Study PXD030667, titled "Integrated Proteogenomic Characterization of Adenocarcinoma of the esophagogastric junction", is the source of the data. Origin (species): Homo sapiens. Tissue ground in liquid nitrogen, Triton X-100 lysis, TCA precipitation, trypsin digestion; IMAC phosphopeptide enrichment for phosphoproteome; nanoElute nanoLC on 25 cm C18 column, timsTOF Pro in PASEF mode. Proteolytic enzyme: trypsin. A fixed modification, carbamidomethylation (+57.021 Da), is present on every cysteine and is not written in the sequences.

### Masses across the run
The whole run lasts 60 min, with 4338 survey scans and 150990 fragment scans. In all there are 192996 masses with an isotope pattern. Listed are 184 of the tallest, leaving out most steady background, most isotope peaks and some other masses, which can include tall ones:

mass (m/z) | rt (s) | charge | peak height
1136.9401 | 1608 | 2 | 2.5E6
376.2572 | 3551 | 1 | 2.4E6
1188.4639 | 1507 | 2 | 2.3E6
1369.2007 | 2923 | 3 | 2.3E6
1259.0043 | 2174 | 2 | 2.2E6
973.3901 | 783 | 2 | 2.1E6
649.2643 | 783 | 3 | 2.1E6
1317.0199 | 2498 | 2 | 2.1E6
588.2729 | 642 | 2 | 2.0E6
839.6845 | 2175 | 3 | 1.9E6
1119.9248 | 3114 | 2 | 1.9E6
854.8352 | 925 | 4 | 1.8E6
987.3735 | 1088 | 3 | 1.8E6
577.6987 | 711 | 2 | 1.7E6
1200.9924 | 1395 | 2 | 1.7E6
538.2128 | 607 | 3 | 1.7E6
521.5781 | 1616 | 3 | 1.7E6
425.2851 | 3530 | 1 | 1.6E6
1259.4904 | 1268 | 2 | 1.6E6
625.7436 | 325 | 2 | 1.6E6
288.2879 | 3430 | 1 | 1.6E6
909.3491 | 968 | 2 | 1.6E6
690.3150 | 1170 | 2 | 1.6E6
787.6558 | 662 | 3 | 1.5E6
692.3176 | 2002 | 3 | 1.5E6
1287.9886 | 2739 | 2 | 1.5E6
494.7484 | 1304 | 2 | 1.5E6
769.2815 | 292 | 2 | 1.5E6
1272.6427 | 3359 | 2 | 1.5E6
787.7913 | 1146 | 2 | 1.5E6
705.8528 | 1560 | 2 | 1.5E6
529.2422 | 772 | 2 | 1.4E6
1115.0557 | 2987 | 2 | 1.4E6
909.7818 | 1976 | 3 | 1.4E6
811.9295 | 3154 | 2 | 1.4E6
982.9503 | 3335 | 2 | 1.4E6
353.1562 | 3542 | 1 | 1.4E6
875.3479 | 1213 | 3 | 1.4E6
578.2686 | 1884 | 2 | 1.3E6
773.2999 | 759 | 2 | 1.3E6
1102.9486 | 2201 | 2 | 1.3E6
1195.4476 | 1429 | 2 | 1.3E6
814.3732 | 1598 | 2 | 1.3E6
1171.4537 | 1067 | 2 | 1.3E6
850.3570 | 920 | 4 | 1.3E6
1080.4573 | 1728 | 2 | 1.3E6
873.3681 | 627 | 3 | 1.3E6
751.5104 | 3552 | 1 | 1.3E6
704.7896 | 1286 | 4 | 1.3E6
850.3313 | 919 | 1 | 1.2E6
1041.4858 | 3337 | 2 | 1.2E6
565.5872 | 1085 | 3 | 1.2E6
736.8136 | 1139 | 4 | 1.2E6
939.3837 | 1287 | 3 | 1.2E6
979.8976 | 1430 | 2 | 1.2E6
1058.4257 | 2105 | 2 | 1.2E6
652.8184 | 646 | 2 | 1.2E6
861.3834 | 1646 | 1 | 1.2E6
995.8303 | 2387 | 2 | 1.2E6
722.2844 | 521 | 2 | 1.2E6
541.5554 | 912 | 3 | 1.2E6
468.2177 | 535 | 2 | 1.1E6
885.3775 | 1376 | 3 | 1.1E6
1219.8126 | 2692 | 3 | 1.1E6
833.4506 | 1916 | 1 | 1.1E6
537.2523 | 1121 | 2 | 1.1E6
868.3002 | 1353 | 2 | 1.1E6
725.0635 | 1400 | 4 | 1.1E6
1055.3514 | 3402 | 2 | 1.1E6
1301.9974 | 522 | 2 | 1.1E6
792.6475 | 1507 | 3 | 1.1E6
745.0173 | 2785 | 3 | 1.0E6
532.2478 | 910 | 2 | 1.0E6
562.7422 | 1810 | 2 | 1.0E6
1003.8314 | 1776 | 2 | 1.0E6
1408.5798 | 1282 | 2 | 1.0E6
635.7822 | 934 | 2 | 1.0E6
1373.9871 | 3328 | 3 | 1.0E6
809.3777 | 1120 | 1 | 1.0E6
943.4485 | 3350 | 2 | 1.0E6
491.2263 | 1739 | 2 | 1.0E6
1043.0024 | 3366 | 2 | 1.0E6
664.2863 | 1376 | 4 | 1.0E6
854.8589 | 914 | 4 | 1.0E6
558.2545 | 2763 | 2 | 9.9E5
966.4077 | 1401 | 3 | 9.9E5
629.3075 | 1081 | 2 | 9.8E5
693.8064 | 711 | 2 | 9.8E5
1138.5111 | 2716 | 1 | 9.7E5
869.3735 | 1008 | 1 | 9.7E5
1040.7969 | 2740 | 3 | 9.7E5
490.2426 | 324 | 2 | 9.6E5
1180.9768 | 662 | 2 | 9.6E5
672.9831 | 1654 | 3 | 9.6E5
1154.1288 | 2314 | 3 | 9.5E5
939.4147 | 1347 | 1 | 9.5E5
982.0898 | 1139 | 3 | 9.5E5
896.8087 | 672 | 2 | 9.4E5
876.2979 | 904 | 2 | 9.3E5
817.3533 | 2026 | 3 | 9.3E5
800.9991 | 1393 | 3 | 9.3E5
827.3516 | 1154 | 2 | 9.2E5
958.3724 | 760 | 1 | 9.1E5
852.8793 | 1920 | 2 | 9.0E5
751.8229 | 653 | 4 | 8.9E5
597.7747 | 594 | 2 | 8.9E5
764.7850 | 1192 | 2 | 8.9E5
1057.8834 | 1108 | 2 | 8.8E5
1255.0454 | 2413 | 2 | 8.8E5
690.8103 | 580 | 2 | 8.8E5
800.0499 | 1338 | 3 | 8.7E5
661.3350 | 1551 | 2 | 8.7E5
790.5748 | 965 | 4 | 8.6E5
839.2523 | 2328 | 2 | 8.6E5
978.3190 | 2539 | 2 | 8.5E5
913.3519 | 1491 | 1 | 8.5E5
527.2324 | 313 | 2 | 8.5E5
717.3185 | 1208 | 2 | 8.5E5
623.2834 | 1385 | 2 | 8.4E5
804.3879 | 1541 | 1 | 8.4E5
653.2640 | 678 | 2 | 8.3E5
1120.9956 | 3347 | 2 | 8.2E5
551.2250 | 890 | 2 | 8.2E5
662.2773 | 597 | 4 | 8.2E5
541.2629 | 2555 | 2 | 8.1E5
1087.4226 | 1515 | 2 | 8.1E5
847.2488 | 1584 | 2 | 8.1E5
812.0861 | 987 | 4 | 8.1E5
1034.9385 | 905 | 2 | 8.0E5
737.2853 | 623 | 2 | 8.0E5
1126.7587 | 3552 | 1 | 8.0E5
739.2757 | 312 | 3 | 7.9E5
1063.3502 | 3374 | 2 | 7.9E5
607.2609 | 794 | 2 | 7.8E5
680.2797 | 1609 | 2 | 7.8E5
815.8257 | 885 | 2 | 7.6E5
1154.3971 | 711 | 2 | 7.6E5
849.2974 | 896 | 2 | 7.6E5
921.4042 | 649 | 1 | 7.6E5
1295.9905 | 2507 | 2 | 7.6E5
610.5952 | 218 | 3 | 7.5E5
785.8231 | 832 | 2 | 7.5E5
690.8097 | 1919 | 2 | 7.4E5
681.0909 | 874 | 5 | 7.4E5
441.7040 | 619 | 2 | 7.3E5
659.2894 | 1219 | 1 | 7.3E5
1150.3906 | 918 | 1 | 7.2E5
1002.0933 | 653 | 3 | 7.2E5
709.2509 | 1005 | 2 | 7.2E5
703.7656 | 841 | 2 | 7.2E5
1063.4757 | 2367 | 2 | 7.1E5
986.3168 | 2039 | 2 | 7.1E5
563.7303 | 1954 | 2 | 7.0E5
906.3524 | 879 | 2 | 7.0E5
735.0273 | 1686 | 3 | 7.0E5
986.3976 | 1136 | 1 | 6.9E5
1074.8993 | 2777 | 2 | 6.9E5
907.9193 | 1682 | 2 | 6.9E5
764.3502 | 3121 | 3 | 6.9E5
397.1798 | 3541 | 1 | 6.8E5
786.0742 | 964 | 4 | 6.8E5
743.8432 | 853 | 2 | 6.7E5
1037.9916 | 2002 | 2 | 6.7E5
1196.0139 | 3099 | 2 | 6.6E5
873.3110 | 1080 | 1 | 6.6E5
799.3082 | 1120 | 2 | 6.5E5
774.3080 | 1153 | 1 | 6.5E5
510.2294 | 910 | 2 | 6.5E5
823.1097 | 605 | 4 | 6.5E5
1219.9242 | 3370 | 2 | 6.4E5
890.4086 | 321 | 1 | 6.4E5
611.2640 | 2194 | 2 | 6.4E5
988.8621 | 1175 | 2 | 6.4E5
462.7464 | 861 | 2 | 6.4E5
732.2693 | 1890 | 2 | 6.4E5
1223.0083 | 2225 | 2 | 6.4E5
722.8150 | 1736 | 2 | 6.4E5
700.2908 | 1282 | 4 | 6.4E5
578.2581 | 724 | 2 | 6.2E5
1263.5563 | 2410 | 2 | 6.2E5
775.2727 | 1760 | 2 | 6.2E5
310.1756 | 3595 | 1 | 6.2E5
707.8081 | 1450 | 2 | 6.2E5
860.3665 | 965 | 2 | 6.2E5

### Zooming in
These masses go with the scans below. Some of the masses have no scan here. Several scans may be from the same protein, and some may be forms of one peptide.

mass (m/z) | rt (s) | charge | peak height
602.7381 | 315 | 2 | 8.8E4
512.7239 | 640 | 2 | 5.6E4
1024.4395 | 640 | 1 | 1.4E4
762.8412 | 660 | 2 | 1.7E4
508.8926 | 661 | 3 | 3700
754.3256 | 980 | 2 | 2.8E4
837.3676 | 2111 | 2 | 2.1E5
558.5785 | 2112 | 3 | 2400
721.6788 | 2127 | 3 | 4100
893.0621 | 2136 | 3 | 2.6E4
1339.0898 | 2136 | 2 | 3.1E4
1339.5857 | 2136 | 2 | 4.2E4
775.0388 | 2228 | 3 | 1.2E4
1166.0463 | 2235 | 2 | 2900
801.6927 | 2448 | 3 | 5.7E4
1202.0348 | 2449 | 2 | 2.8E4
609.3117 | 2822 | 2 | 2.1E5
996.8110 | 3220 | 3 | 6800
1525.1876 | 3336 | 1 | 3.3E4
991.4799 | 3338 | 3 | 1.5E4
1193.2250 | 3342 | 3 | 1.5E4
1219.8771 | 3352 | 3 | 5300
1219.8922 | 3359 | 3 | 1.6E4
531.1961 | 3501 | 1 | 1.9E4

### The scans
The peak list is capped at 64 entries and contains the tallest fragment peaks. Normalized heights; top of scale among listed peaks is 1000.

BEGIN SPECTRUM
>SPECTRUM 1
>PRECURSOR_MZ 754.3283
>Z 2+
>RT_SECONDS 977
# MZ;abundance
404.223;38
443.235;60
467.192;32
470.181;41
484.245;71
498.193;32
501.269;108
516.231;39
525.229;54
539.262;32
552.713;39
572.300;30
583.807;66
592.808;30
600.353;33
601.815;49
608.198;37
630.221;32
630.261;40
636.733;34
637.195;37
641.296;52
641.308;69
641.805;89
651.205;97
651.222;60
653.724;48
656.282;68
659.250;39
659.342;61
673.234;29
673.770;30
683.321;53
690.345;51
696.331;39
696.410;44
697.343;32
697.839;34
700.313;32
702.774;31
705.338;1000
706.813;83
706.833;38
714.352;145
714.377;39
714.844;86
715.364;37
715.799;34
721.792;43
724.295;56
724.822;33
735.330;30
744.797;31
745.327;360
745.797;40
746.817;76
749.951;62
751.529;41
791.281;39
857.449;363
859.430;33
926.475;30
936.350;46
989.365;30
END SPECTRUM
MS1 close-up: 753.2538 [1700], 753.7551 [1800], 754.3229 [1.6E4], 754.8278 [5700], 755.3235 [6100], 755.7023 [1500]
Top hit: (-17.03)-QDTRS(+79.97)PTSAPTQR
ID confidence: probable, 95%
Source protein: Tensin-2 (TNS2, Q63HR2)
Identified fragments:
* 705.338 = precursor-98(2+)
* 857.449 = y8
* 745.327 = precursor-18(2+)
* 501.269 = y4
* 484.245 = y4-17
* 659.342 = y6
* 651.222 = b5
* 641.296 = y11(2+)
* 936.350 = b8
* 552.713 = b10(2+)
* 404.223 = y3
* 467.192 = b4-17
* 989.365 = b9-18
* 572.300 = y5
* 926.475 = y9-98

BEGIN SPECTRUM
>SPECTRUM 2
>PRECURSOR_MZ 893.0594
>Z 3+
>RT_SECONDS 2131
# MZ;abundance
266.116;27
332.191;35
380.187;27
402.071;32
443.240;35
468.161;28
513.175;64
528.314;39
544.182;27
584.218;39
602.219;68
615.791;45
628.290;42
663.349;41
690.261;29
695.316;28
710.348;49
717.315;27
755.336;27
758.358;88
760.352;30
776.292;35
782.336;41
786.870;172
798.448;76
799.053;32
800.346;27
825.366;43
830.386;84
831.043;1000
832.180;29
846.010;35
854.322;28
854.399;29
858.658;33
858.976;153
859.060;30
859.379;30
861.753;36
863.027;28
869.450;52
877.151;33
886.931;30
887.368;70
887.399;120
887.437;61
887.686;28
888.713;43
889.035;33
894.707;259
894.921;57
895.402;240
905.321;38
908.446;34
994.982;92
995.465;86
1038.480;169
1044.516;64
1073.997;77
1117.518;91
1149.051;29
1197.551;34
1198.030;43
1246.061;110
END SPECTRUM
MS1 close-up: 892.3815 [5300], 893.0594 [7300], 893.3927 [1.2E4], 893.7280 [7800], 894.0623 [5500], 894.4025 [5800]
Top hit: DAPCSASSELSGPSTPLHTSS(+79.97)PVQGK
ID confidence: probable, 90%
Lower-ranked matches: DAPCSASSELSGPSTPLHTS(+79.97)SPVQGK [unlikely, 10%]
Source protein: Tensin-2 (TNS2, Q63HR2)
Identified fragments (first sequence):
* 831.043 = y24(3+)
* 786.870 = y15(2+)
* 1038.480 = y20(2+)
* 887.399 = precursor-17(3+)
* 1246.061 = y24(2+)
* 994.982 = y19(2+)
* 1117.518 = y22(2+)
* 758.358 = y14(2+)
* 830.386 = y16(2+)
* 1073.997 = y21(2+)
* 602.219 = b6
* 513.175 = b5-18
* 887.437 = y17(2+) M+1
* 615.791 = y11(2+)
* 782.336 = y7
* 528.314 = y5
* 584.218 = b6-18
* 905.321 = b9
* 332.191 = y3
* 776.292 = b8
* 1197.551 = y23(2+)
* 886.931 = y17(2+)
* 695.316 = y6
* 266.116 = b3-18

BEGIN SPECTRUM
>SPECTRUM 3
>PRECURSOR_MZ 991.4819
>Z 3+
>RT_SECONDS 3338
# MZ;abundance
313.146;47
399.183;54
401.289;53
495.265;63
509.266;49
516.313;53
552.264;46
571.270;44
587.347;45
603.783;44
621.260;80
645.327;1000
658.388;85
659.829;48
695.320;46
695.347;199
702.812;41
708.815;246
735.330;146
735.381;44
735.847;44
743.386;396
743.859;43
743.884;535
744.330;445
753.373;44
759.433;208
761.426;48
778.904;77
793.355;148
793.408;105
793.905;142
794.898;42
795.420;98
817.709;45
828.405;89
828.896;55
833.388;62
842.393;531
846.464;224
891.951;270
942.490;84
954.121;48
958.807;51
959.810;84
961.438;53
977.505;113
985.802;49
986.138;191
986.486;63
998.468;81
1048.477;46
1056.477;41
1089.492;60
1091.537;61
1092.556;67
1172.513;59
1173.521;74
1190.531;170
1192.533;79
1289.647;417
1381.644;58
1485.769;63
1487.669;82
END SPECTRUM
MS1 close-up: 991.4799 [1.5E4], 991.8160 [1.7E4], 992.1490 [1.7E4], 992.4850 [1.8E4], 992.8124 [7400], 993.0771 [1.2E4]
Top hit: IPS(+79.97)KDPLEETPEAPVPTNMSTAADLLR
ID confidence: confident, 99%
Source protein: Tensin-2 (TNS2, Q63HR2)
Identified fragments:
* 645.327 = y12(2+)
* 743.884 = y14(2+) M+1
* 842.393 = b15(2+)
* 744.330 = b13(2+)
* 1289.647 = y12
* 743.386 = y14(2+)
* 891.951 = y17(2+)
* 708.815 = b12(2+)
* 846.464 = y8
* 759.433 = y7
* 695.347 = b13-98(2+)
* 1190.531 = b10
* 735.330 = b13-18(2+)
* 793.905 = b15-98(2+) M+1
* 977.505 = y9
* 793.408 = b15-98(2+)
* 658.388 = y6
* 1487.669 = b13
* 998.468 = b18(2+)
* 621.260 = b5
* 778.904 = y15(2+)
* 1173.521 = b10-18 M+1
* 1092.556 = b10-98
* 1485.769 = y14
* 833.388 = b15-18(2+)
* 1091.537 = y10
* 1089.492 = b9
* 1172.513 = b10-18
* 1381.644 = y25(2+)
* 399.183 = int TPEA
* 401.289 = y3
* 516.313 = y4
* 958.807 = precursor-98(3+)
* 509.266 = int PVPTN
* 985.802 = precursor-17(3+)
* 659.829 = b12-98(2+)
* 587.347 = y5

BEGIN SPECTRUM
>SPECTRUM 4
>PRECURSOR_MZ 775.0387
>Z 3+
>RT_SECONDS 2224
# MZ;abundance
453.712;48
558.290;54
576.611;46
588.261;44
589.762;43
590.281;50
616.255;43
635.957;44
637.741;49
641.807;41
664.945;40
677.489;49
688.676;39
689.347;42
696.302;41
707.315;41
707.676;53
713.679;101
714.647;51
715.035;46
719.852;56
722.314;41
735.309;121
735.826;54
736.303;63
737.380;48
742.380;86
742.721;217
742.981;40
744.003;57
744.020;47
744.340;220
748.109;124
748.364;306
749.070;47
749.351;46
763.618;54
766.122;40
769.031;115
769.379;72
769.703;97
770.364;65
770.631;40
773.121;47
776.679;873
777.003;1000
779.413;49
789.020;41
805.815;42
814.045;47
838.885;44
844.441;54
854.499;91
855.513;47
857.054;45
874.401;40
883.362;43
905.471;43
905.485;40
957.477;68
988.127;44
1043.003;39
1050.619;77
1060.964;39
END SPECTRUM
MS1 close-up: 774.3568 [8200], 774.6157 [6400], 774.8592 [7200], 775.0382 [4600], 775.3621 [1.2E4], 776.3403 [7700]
Top hit: S(+79.97)PGGHSDGASPRSPVPTTLPGLR
ID confidence: unlikely, 30%
Lower-ranked matches: SPGGHSDGASPRS(+79.97)PVPTTLPGLR [unlikely, 15%]
Source protein: Tensin-2 (TNS2, Q63HR2), if the peptide is right
Identified fragments (first sequence):
* 742.721 = precursor-98(3+) M+1
* 735.309 = b15(2+)
* 769.031 = precursor-18(3+)
* 854.499 = y8
* 742.380 = precursor-98(3+)
* 1050.619 = y10
* 769.379 = precursor-17(3+)
* 588.261 = b13-98(2+)

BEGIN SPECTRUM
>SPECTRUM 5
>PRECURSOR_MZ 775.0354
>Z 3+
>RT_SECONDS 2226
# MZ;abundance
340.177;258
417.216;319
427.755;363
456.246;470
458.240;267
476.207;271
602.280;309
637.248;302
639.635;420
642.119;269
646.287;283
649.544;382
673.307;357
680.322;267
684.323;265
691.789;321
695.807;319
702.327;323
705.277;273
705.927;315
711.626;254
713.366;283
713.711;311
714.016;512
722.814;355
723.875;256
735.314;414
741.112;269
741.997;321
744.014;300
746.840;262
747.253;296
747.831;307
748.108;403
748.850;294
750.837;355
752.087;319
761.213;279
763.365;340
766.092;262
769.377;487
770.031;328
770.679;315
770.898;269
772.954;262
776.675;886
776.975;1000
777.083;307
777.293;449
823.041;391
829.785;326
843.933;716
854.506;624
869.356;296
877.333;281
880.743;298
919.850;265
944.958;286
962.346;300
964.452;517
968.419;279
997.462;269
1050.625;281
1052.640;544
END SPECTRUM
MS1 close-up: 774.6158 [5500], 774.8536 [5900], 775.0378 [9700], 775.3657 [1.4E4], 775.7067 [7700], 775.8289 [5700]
Top hit: S(+79.97)PGGHSDGASPRSPVPTTLPGLR
ID confidence: possible, 45%
Lower-ranked matches: SPGGHS(+79.97)DGASPRSPVPTTLPGLR [unlikely, 10%]
Source protein: Tensin-2 (TNS2, Q63HR2), if the peptide is right
Identified fragments (first sequence):
* 854.506 = y8
* 735.314 = b15(2+)
* 427.755 = y8(2+)
* 637.248 = b13(2+)
* 1050.625 = y10

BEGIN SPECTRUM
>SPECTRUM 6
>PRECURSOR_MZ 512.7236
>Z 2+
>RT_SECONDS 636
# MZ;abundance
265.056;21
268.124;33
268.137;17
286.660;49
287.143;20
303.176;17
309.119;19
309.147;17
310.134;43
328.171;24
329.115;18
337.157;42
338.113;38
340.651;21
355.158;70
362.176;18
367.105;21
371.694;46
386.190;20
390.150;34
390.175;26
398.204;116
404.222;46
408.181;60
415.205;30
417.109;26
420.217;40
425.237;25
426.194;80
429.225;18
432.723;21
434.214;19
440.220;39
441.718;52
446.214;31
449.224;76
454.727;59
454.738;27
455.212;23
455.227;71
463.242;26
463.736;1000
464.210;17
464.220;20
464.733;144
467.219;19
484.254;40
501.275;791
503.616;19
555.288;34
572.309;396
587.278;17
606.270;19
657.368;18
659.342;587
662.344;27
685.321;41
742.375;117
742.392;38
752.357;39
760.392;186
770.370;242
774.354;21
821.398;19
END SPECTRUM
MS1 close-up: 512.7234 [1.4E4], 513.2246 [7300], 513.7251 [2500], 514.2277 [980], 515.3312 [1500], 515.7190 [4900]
Against scan 1, this peptide measures about 483.21 Da lighter. Recurring here: that scan's y3, y4, y5 and y6.
Top hit: S(+79.97)PTSAPTQR
ID confidence: confident, 99%
Source protein: Tensin-2 (TNS2, Q63HR2)
Identified fragments:
* 463.736 = precursor-98(2+)
* 501.275 = y4
* 659.342 = y6
* 572.309 = y5
* 760.392 = y7
* 742.375 = y7-18
* 398.204 = int APTQ
* 426.194 = b5-98
* 355.158 = b4-98
* 286.660 = y5(2+)
* 371.694 = y7-18(2+)
* 404.222 = y3
* 420.217 = y8-18(2+)
* 484.254 = y4-17
* 752.357 = b8-98
* 338.113 = a3
* 555.288 = y5-17
* 268.124 = b3-98
* 265.056 = b2
* 429.225 = y8(2+)
* 303.176 = y2

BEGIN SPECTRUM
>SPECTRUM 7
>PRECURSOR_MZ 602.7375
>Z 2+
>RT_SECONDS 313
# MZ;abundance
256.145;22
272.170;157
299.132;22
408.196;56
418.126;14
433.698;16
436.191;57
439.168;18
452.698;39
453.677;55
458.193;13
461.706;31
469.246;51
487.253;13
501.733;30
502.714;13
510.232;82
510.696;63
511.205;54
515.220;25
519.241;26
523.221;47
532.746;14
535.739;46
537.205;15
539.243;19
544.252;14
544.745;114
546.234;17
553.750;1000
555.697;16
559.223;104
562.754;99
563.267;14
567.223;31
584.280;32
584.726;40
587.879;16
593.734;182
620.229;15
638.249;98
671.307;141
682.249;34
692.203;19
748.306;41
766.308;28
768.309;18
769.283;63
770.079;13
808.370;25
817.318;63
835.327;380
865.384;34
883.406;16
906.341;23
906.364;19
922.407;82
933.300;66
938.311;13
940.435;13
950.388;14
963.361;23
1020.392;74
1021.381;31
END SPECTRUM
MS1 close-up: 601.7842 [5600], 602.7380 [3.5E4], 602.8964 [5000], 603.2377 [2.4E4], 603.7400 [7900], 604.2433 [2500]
Top hit: SPGGHSDGAS(+79.97)PR
ID confidence: confident, 99%
Source protein: Tensin-2 (TNS2, Q63HR2)
Identified fragments:
* 553.750 = precursor-98(2+)
* 835.327 = b10-98
* 593.734 = precursor-18(2+)
* 272.170 = y2
* 671.307 = y7-98
* 559.223 = y11(2+)
* 638.249 = b7
* 510.232 = y11-98(2+)
* 922.407 = y10-98
* 1020.392 = y10
* 933.300 = b10
* 769.283 = y7
* 510.696 = y10(2+)
* 436.191 = b5
* 408.196 = a5
* 453.677 = y8(2+)
* 469.246 = y5-98
* 523.221 = b6
* 682.249 = y6
* 865.384 = y9-98
* 584.280 = y6-98
* 461.706 = y10-98(2+)
* 567.223 = y5
* 766.308 = b9
* 808.370 = y8-98
* 963.361 = y9
* 906.341 = y8
* 299.132 = b4
* 439.168 = y3

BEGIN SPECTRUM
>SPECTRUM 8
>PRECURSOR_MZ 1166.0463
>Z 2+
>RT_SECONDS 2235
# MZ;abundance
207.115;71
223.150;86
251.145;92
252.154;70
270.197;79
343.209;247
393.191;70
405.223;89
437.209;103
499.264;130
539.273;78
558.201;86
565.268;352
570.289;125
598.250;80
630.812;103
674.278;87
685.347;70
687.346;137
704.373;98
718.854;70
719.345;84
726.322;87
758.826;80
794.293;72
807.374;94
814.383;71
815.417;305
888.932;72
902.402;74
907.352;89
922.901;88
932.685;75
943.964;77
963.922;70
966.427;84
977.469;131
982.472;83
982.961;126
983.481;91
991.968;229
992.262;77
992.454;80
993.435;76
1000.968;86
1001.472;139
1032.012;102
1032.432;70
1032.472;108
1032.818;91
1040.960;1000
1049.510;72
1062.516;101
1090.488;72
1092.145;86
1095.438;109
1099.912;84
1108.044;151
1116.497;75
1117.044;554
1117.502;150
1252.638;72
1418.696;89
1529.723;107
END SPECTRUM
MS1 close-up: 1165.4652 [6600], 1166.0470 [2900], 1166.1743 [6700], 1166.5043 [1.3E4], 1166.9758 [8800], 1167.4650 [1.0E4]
Top hit: HLPGPGQQPGPWGPEQASS(+79.97)PAR
ID confidence: likely, 80%
Lower-ranked matches: HLPGPGQQPGPWGPEQAS(+79.97)SPAR [unlikely, 10%]
Source protein: Tensin-2 (TNS2, Q63HR2)
Identified fragments (first sequence):
* 1040.960 = y20(2+)
* 1117.044 = precursor-98(2+)
* 565.268 = int PGPGQQ
* 815.417 = b8
* 343.209 = y3
* 991.968 = y20-98(2+)
* 687.346 = b7
* 499.264 = y5-98
* 570.289 = y6-98
* 1032.472 = y20-17(2+)
* 437.209 = int PGPGQ
* 251.145 = b2
* 405.223 = b4
* 907.352 = y8-18
* 1418.696 = y14-98
* 992.454 = y19(2+)
* 758.826 = y14(2+)
* 1049.510 = b11-17
* 1252.638 = b12
* 963.922 = y18(2+)

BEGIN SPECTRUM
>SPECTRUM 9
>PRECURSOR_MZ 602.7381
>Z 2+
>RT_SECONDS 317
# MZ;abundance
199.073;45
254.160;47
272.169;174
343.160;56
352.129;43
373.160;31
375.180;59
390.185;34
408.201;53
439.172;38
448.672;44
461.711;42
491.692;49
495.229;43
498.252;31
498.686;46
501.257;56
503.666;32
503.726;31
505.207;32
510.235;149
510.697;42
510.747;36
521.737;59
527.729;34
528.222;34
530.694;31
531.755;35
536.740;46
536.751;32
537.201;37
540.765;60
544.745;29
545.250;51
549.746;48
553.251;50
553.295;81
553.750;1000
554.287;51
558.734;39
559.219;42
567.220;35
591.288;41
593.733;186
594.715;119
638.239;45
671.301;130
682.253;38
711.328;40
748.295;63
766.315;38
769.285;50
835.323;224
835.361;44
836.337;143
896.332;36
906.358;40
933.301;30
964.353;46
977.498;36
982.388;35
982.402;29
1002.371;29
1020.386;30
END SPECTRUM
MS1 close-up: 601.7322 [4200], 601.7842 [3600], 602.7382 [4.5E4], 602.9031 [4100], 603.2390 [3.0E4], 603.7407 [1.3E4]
Same precursor as scan 7 and at about the same time. Recurring here: scan 7's y3, y5, y6, y7, y8, y10, y10(2+) and y11(2+).
Top hit: SPGGHSDGAS(+79.97)PR
ID confidence: confident, 99%
Source protein: Tensin-2 (TNS2, Q63HR2)
Identified fragments:
* 553.750 = precursor-98(2+)
* 835.323 = b10-98
* 593.733 = precursor-18(2+)
* 272.169 = y2
* 510.235 = y11-98(2+)
* 671.301 = y7-98
* 748.295 = b9-18
* 769.285 = y7
* 254.160 = y2-18
* 461.711 = y10-98(2+)
* 559.219 = y11(2+)
* 510.697 = y10(2+)
* 906.358 = y8
* 439.172 = y3
* 682.253 = y6
* 766.315 = b9
* 567.220 = y5
* 505.207 = b6-18
* 933.301 = b10
* 1020.386 = y10
* 1002.371 = y10-18

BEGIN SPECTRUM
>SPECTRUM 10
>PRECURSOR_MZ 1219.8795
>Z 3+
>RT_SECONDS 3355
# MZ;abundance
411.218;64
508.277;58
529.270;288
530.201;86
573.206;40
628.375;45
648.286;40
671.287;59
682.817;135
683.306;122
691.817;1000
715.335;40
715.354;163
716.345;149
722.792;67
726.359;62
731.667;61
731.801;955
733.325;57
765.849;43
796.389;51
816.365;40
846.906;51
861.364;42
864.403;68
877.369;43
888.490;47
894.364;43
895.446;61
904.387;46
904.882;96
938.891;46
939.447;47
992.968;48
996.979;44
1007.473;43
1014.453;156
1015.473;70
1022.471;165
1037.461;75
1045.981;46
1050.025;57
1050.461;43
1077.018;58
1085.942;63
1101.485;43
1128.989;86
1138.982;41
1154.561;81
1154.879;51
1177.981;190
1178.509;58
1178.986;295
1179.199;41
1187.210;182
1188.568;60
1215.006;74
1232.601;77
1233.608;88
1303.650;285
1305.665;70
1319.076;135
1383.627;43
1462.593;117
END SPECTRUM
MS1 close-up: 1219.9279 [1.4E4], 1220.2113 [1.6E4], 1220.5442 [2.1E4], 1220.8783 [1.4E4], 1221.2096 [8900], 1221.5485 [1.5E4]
Top hit: APELPSGSGPEPLAPSPVS(+79.97)PTFPPS(+79.97)SPSDWPQER
ID confidence: possible, 55%
Lower-ranked matches: APELPSGSGPEPLAPSPVS(+79.97)PTFPPSS(+79.97)PSDWPQER [unlikely, 30%]
Source protein: Tensin-2 (TNS2, Q63HR2), if the peptide is right
Identified fragments (first sequence):
* 731.801 = y12(2+)
* 529.270 = y4
* 1303.650 = b14
* 1177.981 = y20(2+)
* 1187.210 = precursor-98(3+)
* 1022.471 = b11
* 715.354 = y5
* 1014.453 = y8
* 682.817 = y12-98(2+)
* 1462.593 = y12
* 904.882 = y15(2+) M+1
* 1233.608 = b13 M+1
* 1128.989 = y20-98(2+)
* 1232.601 = b13
* 722.792 = y12-18(2+)
* 411.218 = b4
* 1085.942 = y18(2+)
* 508.277 = b5
* 796.389 = b9
* 904.387 = y15(2+)
* 938.891 = y16-98(2+)
* 1101.485 = y9

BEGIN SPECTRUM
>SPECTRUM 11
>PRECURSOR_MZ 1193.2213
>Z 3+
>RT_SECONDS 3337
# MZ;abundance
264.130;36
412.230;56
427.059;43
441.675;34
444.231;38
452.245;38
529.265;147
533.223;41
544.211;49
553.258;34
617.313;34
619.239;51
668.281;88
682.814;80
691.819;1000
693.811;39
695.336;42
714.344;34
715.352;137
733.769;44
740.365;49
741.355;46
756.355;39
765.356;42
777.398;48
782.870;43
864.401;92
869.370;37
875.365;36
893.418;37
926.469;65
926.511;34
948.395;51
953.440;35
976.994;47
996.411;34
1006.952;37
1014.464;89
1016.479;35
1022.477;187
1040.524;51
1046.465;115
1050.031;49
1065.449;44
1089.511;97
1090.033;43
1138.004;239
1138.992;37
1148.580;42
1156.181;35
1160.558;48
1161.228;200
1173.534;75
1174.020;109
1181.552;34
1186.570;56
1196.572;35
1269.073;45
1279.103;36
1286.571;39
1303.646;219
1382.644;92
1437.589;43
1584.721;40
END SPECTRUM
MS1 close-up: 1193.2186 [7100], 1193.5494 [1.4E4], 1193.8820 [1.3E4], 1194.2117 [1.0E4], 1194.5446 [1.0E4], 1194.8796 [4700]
Top hit: APELPSGSGPEPLAPSPVS(+79.97)PTFPPSSPSDWPQER
ID confidence: possible, 60%
Lower-ranked matches: APELPSGSGPEPLAPS(+79.97)PVSPTFPPSSPSDWPQER [unlikely, 30%]
Source protein: Tensin-2 (TNS2, Q63HR2)
Identified fragments (first sequence):
* 691.819 = y12(2+)
* 1138.004 = y20(2+)
* 1303.646 = b14
* 1022.477 = b11
* 529.265 = y4
* 715.352 = y5
* 1382.644 = y12
* 864.401 = y15(2+)
* 1014.464 = y8
* 682.814 = y12-18(2+)
* 1173.534 = y21(2+)
* 1160.558 = precursor-98(3+)
* 765.356 = y13(2+)
* 756.355 = y13-18(2+)
* 553.258 = int PPSSPS

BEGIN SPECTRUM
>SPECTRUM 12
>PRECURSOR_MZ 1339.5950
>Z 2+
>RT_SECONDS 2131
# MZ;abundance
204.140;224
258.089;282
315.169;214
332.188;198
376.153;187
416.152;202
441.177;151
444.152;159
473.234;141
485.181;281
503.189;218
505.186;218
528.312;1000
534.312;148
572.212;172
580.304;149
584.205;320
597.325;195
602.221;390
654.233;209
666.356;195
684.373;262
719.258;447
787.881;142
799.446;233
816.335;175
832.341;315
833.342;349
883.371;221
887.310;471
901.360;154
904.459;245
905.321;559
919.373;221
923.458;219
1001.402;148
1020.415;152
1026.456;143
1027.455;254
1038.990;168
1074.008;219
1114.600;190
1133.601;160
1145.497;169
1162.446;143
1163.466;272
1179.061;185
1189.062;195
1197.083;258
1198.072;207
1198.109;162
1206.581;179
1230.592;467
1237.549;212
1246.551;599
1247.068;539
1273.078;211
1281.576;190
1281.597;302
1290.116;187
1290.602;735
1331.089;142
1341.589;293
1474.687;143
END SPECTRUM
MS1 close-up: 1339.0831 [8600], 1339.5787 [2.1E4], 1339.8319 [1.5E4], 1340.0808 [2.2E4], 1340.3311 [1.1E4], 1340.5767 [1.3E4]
Top hit: DAPCSASSELSGPSTPLHTSS(+79.97)PVQGK picked at isotope +1
ID confidence: probable, 85%
Lower-ranked matches: DAPCSASSELSGPSTPLHTS(+79.97)SPVQGK picked at isotope +1 [unlikely, 5%]
Source protein: Tensin-2 (TNS2, Q63HR2)
Identified fragments (first sequence):
* 528.312 = y5
* 905.321 = b9
* 887.310 = b9-18
* 1230.592 = y11
* 602.221 = b6
* 584.205 = b6-18
* 684.373 = y7-98
* 1197.083 = y24-98(2+)
* 1074.008 = y21(2+)
* 503.189 = int PCSAS
* 315.169 = y3-17
* 1237.549 = b24(2+)
* 1273.078 = y25-17(2+)
* 332.188 = y3
* 597.325 = y6-98
* 1281.576 = y25(2+)
* 1290.116 = precursor-98(2+)
* 444.152 = b4
* 1026.456 = b21-98(2+)
* 1162.446 = b12

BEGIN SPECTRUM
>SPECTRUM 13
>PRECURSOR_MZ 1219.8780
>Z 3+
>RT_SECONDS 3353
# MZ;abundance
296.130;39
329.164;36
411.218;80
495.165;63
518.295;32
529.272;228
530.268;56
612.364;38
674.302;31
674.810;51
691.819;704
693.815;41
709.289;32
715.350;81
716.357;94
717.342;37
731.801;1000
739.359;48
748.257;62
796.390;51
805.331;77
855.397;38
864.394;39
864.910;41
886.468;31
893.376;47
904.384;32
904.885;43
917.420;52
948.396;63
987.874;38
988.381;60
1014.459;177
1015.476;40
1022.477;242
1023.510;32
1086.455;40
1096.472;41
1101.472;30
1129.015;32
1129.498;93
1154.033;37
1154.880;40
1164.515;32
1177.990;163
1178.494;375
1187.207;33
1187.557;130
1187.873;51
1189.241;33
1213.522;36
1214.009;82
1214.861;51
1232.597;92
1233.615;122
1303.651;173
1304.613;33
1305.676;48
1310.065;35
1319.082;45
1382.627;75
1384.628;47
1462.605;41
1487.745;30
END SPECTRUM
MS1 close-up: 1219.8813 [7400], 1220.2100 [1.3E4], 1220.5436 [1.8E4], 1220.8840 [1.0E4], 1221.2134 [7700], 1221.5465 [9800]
Top hit: APELPSGSGPEPLAPSPVS(+79.97)PTFPPSS(+79.97)PSDWPQER
ID confidence: possible, 60%
Lower-ranked matches: APELPSGSGPEPLAPSPVS(+79.97)PTFPPS(+79.97)SPSDWPQER [unlikely, 10%]; APELPSGSGPEPLAPS(+79.97)PVSPTFPPSS(+79.97)PSDWPQER [unlikely, 10%]
Source protein: Tensin-2 (TNS2, Q63HR2)
Identified fragments (first sequence):
* 731.801 = y12(2+)
* 1178.494 = y20(2+) M+1
* 1022.477 = b11
* 529.272 = y4
* 1014.459 = y8
* 1303.651 = b14
* 1177.990 = y20(2+)
* 1232.597 = b13
* 715.350 = y5
* 411.218 = b4
* 805.331 = y13(2+)
* 1382.627 = y25-98(2+)
* 988.381 = y16(2+) M+1
* 917.420 = y7
* 796.390 = b9
* 739.359 = b8
* 904.885 = y15(2+) M+1
* 1462.605 = y12
* 855.397 = y15-98(2+)
* 987.874 = y16(2+)
* 1213.522 = y21(2+)
* 1310.065 = y23-17(2+)
* 1187.207 = precursor-98(3+)
* 709.289 = int PVS(+79.97)PTF
* 904.384 = y15(2+)
* 1129.015 = y20-98(2+)
* 1164.515 = y21-98(2+)
* 1487.745 = b16

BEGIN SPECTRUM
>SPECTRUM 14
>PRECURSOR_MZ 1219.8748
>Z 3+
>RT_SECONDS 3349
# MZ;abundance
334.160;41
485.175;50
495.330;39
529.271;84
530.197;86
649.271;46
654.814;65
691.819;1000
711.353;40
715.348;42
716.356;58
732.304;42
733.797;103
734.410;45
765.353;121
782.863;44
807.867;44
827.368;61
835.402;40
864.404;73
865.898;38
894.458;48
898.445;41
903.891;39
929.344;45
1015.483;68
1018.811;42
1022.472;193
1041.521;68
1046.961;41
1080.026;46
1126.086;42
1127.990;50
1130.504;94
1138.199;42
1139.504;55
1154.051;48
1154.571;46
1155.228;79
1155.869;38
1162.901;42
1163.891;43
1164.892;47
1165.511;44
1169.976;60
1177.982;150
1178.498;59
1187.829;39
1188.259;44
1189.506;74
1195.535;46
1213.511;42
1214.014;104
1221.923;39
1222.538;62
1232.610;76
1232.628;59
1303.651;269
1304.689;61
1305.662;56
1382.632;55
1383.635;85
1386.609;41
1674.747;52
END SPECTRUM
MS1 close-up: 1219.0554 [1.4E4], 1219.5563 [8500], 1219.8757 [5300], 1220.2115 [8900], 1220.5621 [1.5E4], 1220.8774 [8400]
Top hit: APELPSGSGPEPLAPS(+79.97)PVS(+79.97)PTFPPSSPSDWPQER
ID confidence: possible, 55%
Source protein: Tensin-2 (TNS2, Q63HR2), if the peptide is right
Identified fragments:
* 691.819 = y12(2+)
* 1303.651 = b14
* 1022.472 = b11
* 1177.982 = y20(2+)
* 765.353 = y13(2+)
* 1214.014 = y21(2+) M+1
* 1383.635 = y12 M+1
* 529.271 = y4
* 1232.610 = b13
* 864.404 = y15(2+)
* 1382.632 = y12
* 1213.511 = y21(2+)
* 715.348 = y5

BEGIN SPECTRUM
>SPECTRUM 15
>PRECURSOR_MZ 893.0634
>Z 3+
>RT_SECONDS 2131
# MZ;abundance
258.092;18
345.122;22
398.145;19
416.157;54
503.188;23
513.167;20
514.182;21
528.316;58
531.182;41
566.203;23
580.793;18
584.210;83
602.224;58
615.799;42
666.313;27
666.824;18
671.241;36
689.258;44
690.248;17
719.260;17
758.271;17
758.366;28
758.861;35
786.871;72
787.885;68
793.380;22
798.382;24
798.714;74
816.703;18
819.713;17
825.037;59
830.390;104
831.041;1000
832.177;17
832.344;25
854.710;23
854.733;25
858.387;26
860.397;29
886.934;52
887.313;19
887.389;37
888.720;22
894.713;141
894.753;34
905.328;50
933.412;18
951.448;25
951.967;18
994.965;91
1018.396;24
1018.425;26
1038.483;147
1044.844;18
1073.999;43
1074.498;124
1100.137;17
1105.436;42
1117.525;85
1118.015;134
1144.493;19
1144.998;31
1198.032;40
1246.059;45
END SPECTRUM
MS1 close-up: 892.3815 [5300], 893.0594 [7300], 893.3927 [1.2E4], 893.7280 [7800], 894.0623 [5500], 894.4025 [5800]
The same precursor as scan 2 and at about the same time. Recurring here: scan 2's y16(2+), y17(2+), y19(2+), y20(2+), y21(2+), y22(2+), y24(2+) and y24(3+).
Top hit: DAPCSASSELSGPSTPLHTSS(+79.97)PVQGK
ID confidence: likely, 65%
Lower-ranked matches: DAPCSASSELSGPSTPLHTS(+79.97)SPVQGK [unlikely, 25%]; DAPCSASSELSGPSTPLHT(+79.97)SSPVQGK [unlikely, 10%]
Source protein: Tensin-2 (TNS2, Q63HR2)
Identified fragments (first sequence):
* 831.041 = y24(3+)
* 1038.483 = y20(2+)
* 830.390 = y16(2+)
* 994.965 = y19(2+)
* 1117.525 = y22(2+)
* 584.210 = b6-18
* 786.871 = y15(2+)
* 528.316 = y5
* 602.224 = b6
* 416.157 = int APCS
* 886.934 = y17(2+)
* 905.328 = b9
* 1246.059 = y24(2+)
* 689.258 = b7
* 1073.999 = y21(2+)
* 1105.436 = b11
* 615.799 = y11(2+)
* 531.182 = b5
* 887.389 = precursor-17(3+)
* 671.241 = b7-18
* 758.861 = y14(2+) M+1
* 860.397 = precursor-98(3+)
* 758.366 = y14(2+)
* 666.313 = y12(2+)
* 1018.425 = b10
* 951.448 = y18(2+)
* 503.188 = a5
* 345.122 = int PCS
* 513.167 = b5-18
* 887.313 = b9-18
* 758.271 = b8-18

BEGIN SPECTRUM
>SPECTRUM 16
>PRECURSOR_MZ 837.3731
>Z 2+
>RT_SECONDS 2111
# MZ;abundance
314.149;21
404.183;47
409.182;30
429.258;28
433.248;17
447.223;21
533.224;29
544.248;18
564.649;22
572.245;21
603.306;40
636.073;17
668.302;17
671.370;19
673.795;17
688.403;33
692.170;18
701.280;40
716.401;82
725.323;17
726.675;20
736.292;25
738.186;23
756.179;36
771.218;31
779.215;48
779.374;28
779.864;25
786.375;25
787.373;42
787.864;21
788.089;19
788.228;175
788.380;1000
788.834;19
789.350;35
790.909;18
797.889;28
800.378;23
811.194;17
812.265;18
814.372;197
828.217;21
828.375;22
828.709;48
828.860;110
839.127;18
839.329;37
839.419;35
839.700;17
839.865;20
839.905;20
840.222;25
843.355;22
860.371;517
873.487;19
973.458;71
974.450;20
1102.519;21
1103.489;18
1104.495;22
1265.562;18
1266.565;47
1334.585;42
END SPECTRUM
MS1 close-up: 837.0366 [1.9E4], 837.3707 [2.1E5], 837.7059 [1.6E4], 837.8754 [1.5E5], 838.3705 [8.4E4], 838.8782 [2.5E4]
Top hit: KLS(+79.97)YEIPTEEGGDR
ID confidence: confident, 99%
Source protein: Tensin-2 (TNS2, Q63HR2)
Identified fragments:
* 788.380 = precursor-98(2+)
* 860.371 = y8
* 814.372 = b6
* 828.860 = precursor-17(2+)
* 716.401 = b6-98
* 973.458 = y9
* 404.183 = y4
* 1334.585 = y12-98
* 701.280 = b5
* 603.306 = b5-98
* 409.182 = b3
* 533.224 = y5
* 786.375 = a6
* 828.375 = precursor-18(2+)
* 843.355 = y8-17
* 572.245 = b4
* 1102.519 = y10
* 544.248 = a4
* 1265.562 = y11

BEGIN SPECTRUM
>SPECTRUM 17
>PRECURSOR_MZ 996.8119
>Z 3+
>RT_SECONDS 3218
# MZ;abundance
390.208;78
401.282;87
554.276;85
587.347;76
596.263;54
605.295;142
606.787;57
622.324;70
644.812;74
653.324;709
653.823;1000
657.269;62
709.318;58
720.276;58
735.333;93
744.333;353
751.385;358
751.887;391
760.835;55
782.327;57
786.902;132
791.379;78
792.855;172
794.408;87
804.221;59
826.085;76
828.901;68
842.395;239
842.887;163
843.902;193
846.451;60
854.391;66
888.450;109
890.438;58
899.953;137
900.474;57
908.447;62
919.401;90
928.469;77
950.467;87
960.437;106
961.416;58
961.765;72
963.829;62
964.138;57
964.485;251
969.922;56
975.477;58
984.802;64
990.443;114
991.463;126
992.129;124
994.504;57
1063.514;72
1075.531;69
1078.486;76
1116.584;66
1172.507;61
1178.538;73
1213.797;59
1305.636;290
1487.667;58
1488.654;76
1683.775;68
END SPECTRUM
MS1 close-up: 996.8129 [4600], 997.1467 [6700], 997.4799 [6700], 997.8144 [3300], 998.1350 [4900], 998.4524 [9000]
Compared with scan 3, this peptide measures about 15.99 Da heavier. Recurring here: scan 3's b13, b13(2+), b15(2+), y3, y5 and y8. Moved by the same mass, divided by the ion's charge: that scan's y12 to 1305.636, y12(2+) to 653.324, y14(2+) to 751.385, y15(2+) to 786.902, y17(2+) to 899.953.
Top hit: IPS(+79.97)KDPLEETPEAPVPTNM(+15.99)STAADLLR
ID confidence: probable, 85%
Source protein: Tensin-2 (TNS2, Q63HR2)
Identified fragments:
* 653.823 = y12(2+) M+1
* 653.324 = y12(2+)
* 751.887 = y14(2+) M+1
* 751.385 = y14(2+)
* 744.333 = b13(2+)
* 1305.636 = y12
* 842.395 = b15(2+)
* 792.855 = b14(2+)
* 899.953 = y17(2+)
* 786.902 = y15(2+)
* 960.437 = b8
* 735.333 = b13-18(2+)
* 401.282 = y3
* 950.467 = y18(2+)
* 554.276 = y10(2+)
* 587.347 = y5
* 644.812 = y12-17(2+)
* 1683.775 = b15
* 1172.507 = b10-18
* 846.451 = y8
* 975.477 = y9-18
* 1487.667 = b13
* 964.138 = precursor-98(3+)

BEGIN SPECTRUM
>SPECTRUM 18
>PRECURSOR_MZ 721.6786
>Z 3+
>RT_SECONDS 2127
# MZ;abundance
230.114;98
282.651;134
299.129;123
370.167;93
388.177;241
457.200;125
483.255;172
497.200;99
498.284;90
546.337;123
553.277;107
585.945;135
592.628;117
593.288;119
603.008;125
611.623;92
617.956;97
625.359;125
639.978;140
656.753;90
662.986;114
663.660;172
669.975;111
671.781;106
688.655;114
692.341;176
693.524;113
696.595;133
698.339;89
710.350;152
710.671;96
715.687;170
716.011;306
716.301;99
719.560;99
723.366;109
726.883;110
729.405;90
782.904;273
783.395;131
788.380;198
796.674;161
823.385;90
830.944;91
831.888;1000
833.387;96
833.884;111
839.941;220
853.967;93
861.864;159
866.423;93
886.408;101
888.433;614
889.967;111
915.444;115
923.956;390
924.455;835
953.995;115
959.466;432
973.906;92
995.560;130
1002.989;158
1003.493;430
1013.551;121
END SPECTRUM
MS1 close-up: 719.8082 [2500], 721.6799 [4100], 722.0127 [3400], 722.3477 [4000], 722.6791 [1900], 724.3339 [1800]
Top hit: ASSAALSCS(+79.97)PRPTPAVVHFK
ID confidence: probable, 85%
Source protein: Tensin-2 (TNS2, Q63HR2)
Identified fragments:
* 831.888 = y14(2+)
* 924.455 = y16(2+) M+1
* 888.433 = y15(2+)
* 959.466 = y17(2+)
* 923.956 = y16(2+)
* 716.011 = precursor-17(3+)
* 782.904 = y14-98(2+)
* 388.177 = b5
* 788.380 = y13(2+)
* 483.255 = b6-18
* 715.687 = precursor-18(3+)
* 1002.989 = y18(2+)
* 639.978 = y17(3+)
* 995.560 = y9
* 299.129 = b4-18
* 915.444 = y16-17(2+)
* 953.995 = y18-98(2+)
* 230.114 = int SAA
* 370.167 = b5-18
* 823.385 = y14-17(2+)
* 498.284 = y9(2+)

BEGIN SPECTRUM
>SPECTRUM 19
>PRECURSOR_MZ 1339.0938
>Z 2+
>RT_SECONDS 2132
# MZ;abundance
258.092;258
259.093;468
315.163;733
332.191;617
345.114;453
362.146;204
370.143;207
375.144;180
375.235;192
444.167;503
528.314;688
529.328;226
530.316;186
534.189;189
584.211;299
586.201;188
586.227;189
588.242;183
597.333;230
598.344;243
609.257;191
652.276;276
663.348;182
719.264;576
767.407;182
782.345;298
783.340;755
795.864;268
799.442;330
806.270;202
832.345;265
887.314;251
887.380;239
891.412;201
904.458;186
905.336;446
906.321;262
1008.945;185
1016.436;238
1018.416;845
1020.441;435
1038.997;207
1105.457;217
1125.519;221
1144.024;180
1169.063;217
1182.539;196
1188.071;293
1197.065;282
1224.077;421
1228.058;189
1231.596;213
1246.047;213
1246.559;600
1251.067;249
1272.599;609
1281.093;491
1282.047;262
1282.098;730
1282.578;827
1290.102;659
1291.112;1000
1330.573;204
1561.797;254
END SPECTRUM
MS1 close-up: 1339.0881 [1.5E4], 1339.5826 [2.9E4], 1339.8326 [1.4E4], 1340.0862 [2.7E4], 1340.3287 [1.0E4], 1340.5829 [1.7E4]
Same neutral mass as scan 2, in a different charge state and at about the same time. The peaks in common include that scan's b9, y3, y5, y7 and y24(2+).
Top hit: DAPCSASSELSGPSTPLHTSS(+79.97)PVQGK
ID confidence: likely, 80%
Lower-ranked matches: DAPCSASSELSGPSTPLHTS(+79.97)SPVQGK [unlikely, 5%]
Source protein: Tensin-2 (TNS2, Q63HR2)
Identified fragments (first sequence):
* 1018.416 = b10
* 315.163 = y3-17
* 528.314 = y5
* 1290.102 = precursor-98(2+)
* 332.191 = y3
* 1272.599 = y25-18(2+)
* 1246.559 = y24(2+) M+1
* 905.336 = b9
* 1020.441 = y9
* 584.211 = b6-18
* 782.345 = y7
* 1197.065 = y24-98(2+)
* 1561.797 = y16-98
* 887.314 = b9-18
* 597.333 = y6-98
* 1105.457 = b11
* 1246.047 = y24(2+)
* 1330.573 = precursor-17(2+)

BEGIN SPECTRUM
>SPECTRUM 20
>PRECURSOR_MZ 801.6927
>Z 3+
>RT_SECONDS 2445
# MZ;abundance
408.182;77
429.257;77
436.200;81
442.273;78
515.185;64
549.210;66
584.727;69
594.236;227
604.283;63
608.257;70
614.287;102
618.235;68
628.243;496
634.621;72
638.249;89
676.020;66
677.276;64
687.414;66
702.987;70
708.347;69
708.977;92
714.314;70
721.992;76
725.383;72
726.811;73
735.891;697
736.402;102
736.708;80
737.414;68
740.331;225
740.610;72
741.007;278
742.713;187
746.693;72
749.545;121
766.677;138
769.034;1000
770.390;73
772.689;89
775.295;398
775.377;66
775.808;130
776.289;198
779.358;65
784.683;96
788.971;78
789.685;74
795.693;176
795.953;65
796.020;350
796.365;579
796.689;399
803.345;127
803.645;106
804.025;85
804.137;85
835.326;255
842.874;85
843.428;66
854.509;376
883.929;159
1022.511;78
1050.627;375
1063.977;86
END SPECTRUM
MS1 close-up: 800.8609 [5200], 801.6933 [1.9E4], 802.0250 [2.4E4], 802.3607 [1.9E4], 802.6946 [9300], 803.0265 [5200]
Top hit: SPGGHSDGAS(+79.97)PRS(+79.97)PVPTTLPGLR
ID confidence: possible, 50%
Lower-ranked matches: S(+79.97)PGGHSDGASPRS(+79.97)PVPTTLPGLR [unlikely, 25%]; SPGGHS(+79.97)DGASPRS(+79.97)PVPTTLPGLR [unlikely, 10%]
Source protein: Tensin-2 (TNS2, Q63HR2)
Identified fragments (first sequence):
* 769.034 = precursor-98(3+)
* 735.891 = y13(2+)
* 628.243 = b13-98(2+)
* 775.295 = b15(2+)
* 854.509 = y8
* 1050.627 = y10
* 796.020 = precursor-17(3+)
* 835.326 = b10-98
* 795.693 = precursor-18(3+)
* 638.249 = b7
* 772.689 = y22(3+)
* 436.200 = b5
* 442.273 = y4
* 584.727 = b12-18(2+)

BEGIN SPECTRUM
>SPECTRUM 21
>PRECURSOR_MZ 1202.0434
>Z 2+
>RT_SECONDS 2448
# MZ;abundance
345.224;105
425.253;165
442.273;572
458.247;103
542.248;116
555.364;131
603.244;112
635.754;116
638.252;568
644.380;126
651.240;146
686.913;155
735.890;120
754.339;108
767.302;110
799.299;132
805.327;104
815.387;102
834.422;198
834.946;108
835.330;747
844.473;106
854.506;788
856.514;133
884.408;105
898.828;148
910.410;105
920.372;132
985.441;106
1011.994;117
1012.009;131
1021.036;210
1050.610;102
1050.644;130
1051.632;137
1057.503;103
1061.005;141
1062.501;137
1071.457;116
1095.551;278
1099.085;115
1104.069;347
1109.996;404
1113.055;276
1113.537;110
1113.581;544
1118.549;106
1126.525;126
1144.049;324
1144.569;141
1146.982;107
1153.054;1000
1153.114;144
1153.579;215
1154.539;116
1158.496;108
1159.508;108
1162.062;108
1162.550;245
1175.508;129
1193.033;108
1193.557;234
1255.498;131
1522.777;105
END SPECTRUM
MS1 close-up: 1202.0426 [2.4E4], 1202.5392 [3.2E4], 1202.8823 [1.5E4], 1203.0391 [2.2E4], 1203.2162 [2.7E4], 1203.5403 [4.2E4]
Top hit: SPGGHSDGAS(+79.97)PRS(+79.97)PVPTTLPGLR
ID confidence: probable, 90%
Source protein: Tensin-2 (TNS2, Q63HR2)
Identified fragments:
* 1153.054 = precursor-98(2+)
* 854.506 = y8
* 835.330 = b10-98
* 442.273 = y4
* 638.252 = b7
* 1109.996 = y21(2+)
* 1193.557 = precursor-17(2+)
* 834.422 = y16-98(2+)
* 425.253 = y4-17
* 686.913 = y13-98(2+)
* 1061.005 = y21-98(2+)
* 555.364 = y5
* 1255.498 = b13-98
* 1050.644 = y10
* 735.890 = y13(2+)
* 1193.033 = precursor-18(2+)
* 345.224 = y3

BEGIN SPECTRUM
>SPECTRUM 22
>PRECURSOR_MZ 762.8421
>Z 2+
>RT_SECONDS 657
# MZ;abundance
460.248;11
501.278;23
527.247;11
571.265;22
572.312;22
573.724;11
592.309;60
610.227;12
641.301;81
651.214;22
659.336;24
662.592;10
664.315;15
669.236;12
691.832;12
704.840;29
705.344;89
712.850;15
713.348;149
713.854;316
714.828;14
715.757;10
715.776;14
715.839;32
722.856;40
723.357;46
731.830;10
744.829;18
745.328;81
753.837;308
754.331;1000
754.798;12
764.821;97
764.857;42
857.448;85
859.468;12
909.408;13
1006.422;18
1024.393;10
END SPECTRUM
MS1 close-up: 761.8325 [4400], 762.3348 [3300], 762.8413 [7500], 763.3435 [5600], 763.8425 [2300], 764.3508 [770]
Against scan 1, the neutral mass is about 17.03 Da heavier. The peaks in common include that scan's y4, y5, y6, y8 and y11(2+).
Top hit: QDTRS(+79.97)PTSAPTQR
ID confidence: probable, 85%
Lower-ranked matches: QDT(+79.97)RSPTSAPTQR [unlikely, 5%]
Source protein: Tensin-2 (TNS2, Q63HR2)
Identified fragments (first sequence):
* 754.331 = precursor-17(2+)
* 713.854 = precursor-98(2+)
* 753.837 = precursor-18(2+)
* 857.448 = y8
* 641.301 = y11(2+)
* 592.309 = y11-98(2+)
* 659.336 = y6
* 501.278 = y4
* 572.312 = y5
* 651.214 = b5-17
* 1006.422 = y9-18
* 1024.393 = b9

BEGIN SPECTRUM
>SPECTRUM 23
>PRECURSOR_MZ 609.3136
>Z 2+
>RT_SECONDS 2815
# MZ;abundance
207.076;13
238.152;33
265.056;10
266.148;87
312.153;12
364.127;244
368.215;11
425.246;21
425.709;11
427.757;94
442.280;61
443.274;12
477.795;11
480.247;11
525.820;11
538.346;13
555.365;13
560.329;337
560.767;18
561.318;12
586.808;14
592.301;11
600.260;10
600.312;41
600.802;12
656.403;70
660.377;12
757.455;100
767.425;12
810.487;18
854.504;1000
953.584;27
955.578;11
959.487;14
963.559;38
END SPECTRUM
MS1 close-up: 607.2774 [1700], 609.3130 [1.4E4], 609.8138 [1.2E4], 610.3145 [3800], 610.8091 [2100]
Compared with scan 21, the neutral mass is about 1185.46 Da lighter. Shared peaks include that scan's y4, y5 and y8.
Top hit: S(+79.97)PVPTTLPGLR
ID confidence: confident, 99%
Source protein: Tensin-2 (TNS2, Q63HR2)
Identified fragments:
* 854.504 = y8
* 560.329 = precursor-98(2+)
* 364.127 = b3
* 757.455 = y7
* 427.757 = y8(2+)
* 266.148 = b3-98
* 656.403 = y6
* 442.280 = y4
* 600.312 = precursor-18(2+)
* 953.584 = y9
* 425.246 = y4-17
* 555.365 = y5
* 600.802 = precursor-17(2+)
* 525.820 = y10(2+)
* 265.056 = b2

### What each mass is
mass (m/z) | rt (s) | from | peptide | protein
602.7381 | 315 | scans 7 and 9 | SPGGHSDGAS(+79.97)PR | TNS2
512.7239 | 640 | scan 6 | S(+79.97)PTSAPTQR | TNS2
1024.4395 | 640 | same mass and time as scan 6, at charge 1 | S(+79.97)PTSAPTQR | TNS2
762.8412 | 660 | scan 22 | QDTRS(+79.97)PTSAPTQR (site uncertain) | TNS2
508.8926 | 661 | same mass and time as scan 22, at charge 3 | QDTRS(+79.97)PTSAPTQR (site uncertain) | TNS2
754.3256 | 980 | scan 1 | (-17.03)-QDTRS(+79.97)PTSAPTQR | TNS2
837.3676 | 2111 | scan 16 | KLS(+79.97)YEIPTEEGGDR | TNS2
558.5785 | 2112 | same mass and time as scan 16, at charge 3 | KLS(+79.97)YEIPTEEGGDR | TNS2
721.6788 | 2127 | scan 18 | ASSAALSCS(+79.97)PRPTPAVVHFK | TNS2
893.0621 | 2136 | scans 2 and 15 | DAPCSASSELSGPSTPLHTSS(+79.97)PVQGK (site uncertain) | TNS2
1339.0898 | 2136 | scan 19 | DAPCSASSELSGPSTPLHTSS(+79.97)PVQGK (site uncertain) | TNS2
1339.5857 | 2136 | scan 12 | DAPCSASSELSGPSTPLHTSS(+79.97)PVQGK picked at isotope +1 (site uncertain) | TNS2
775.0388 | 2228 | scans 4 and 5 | S(+79.97)PGGHSDGASPRSPVPTTLPGLR (only a guess) | TNS2, if the peptide is right
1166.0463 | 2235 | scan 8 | HLPGPGQQPGPWGPEQASS(+79.97)PAR (site uncertain) | TNS2
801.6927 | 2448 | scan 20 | SPGGHSDGAS(+79.97)PRS(+79.97)PVPTTLPGLR (site uncertain) | TNS2
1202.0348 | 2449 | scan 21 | SPGGHSDGAS(+79.97)PRS(+79.97)PVPTTLPGLR | TNS2
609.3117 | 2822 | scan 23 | S(+79.97)PVPTTLPGLR | TNS2
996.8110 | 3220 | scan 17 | IPS(+79.97)KDPLEETPEAPVPTNM(+15.99)STAADLLR | TNS2
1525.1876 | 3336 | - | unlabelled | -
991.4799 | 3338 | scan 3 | IPS(+79.97)KDPLEETPEAPVPTNMSTAADLLR | TNS2
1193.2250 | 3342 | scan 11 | APELPSGSGPEPLAPSPVS(+79.97)PTFPPSSPSDWPQER (site uncertain) | TNS2
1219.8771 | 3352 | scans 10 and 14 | APELPSGSGPEPLAPS(+79.97)PVS(+79.97)PTFPPSSPSDWPQER (uncertain) | TNS2, if the peptide is right
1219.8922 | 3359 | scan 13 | APELPSGSGPEPLAPSPVS(+79.97)PTFPPSS(+79.97)PSDWPQER (site uncertain) | TNS2
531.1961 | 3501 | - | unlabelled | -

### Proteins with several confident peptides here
- Scans 1, 2, 3, 6, 7, 8, 9, 11, 12, 13, 15, 16, 17, 18, 19, 20, 21, 22 and 23: 11 peptides of Tensin-2 (TNS2, Q63HR2). These scans cover residues 843-856, 896-921, 927-939, 957-1013, 1078-1099, 1245-1271 and 1298-1317 of its 1409 residues. Scans 4, 5, 10 and 14 may belong here too.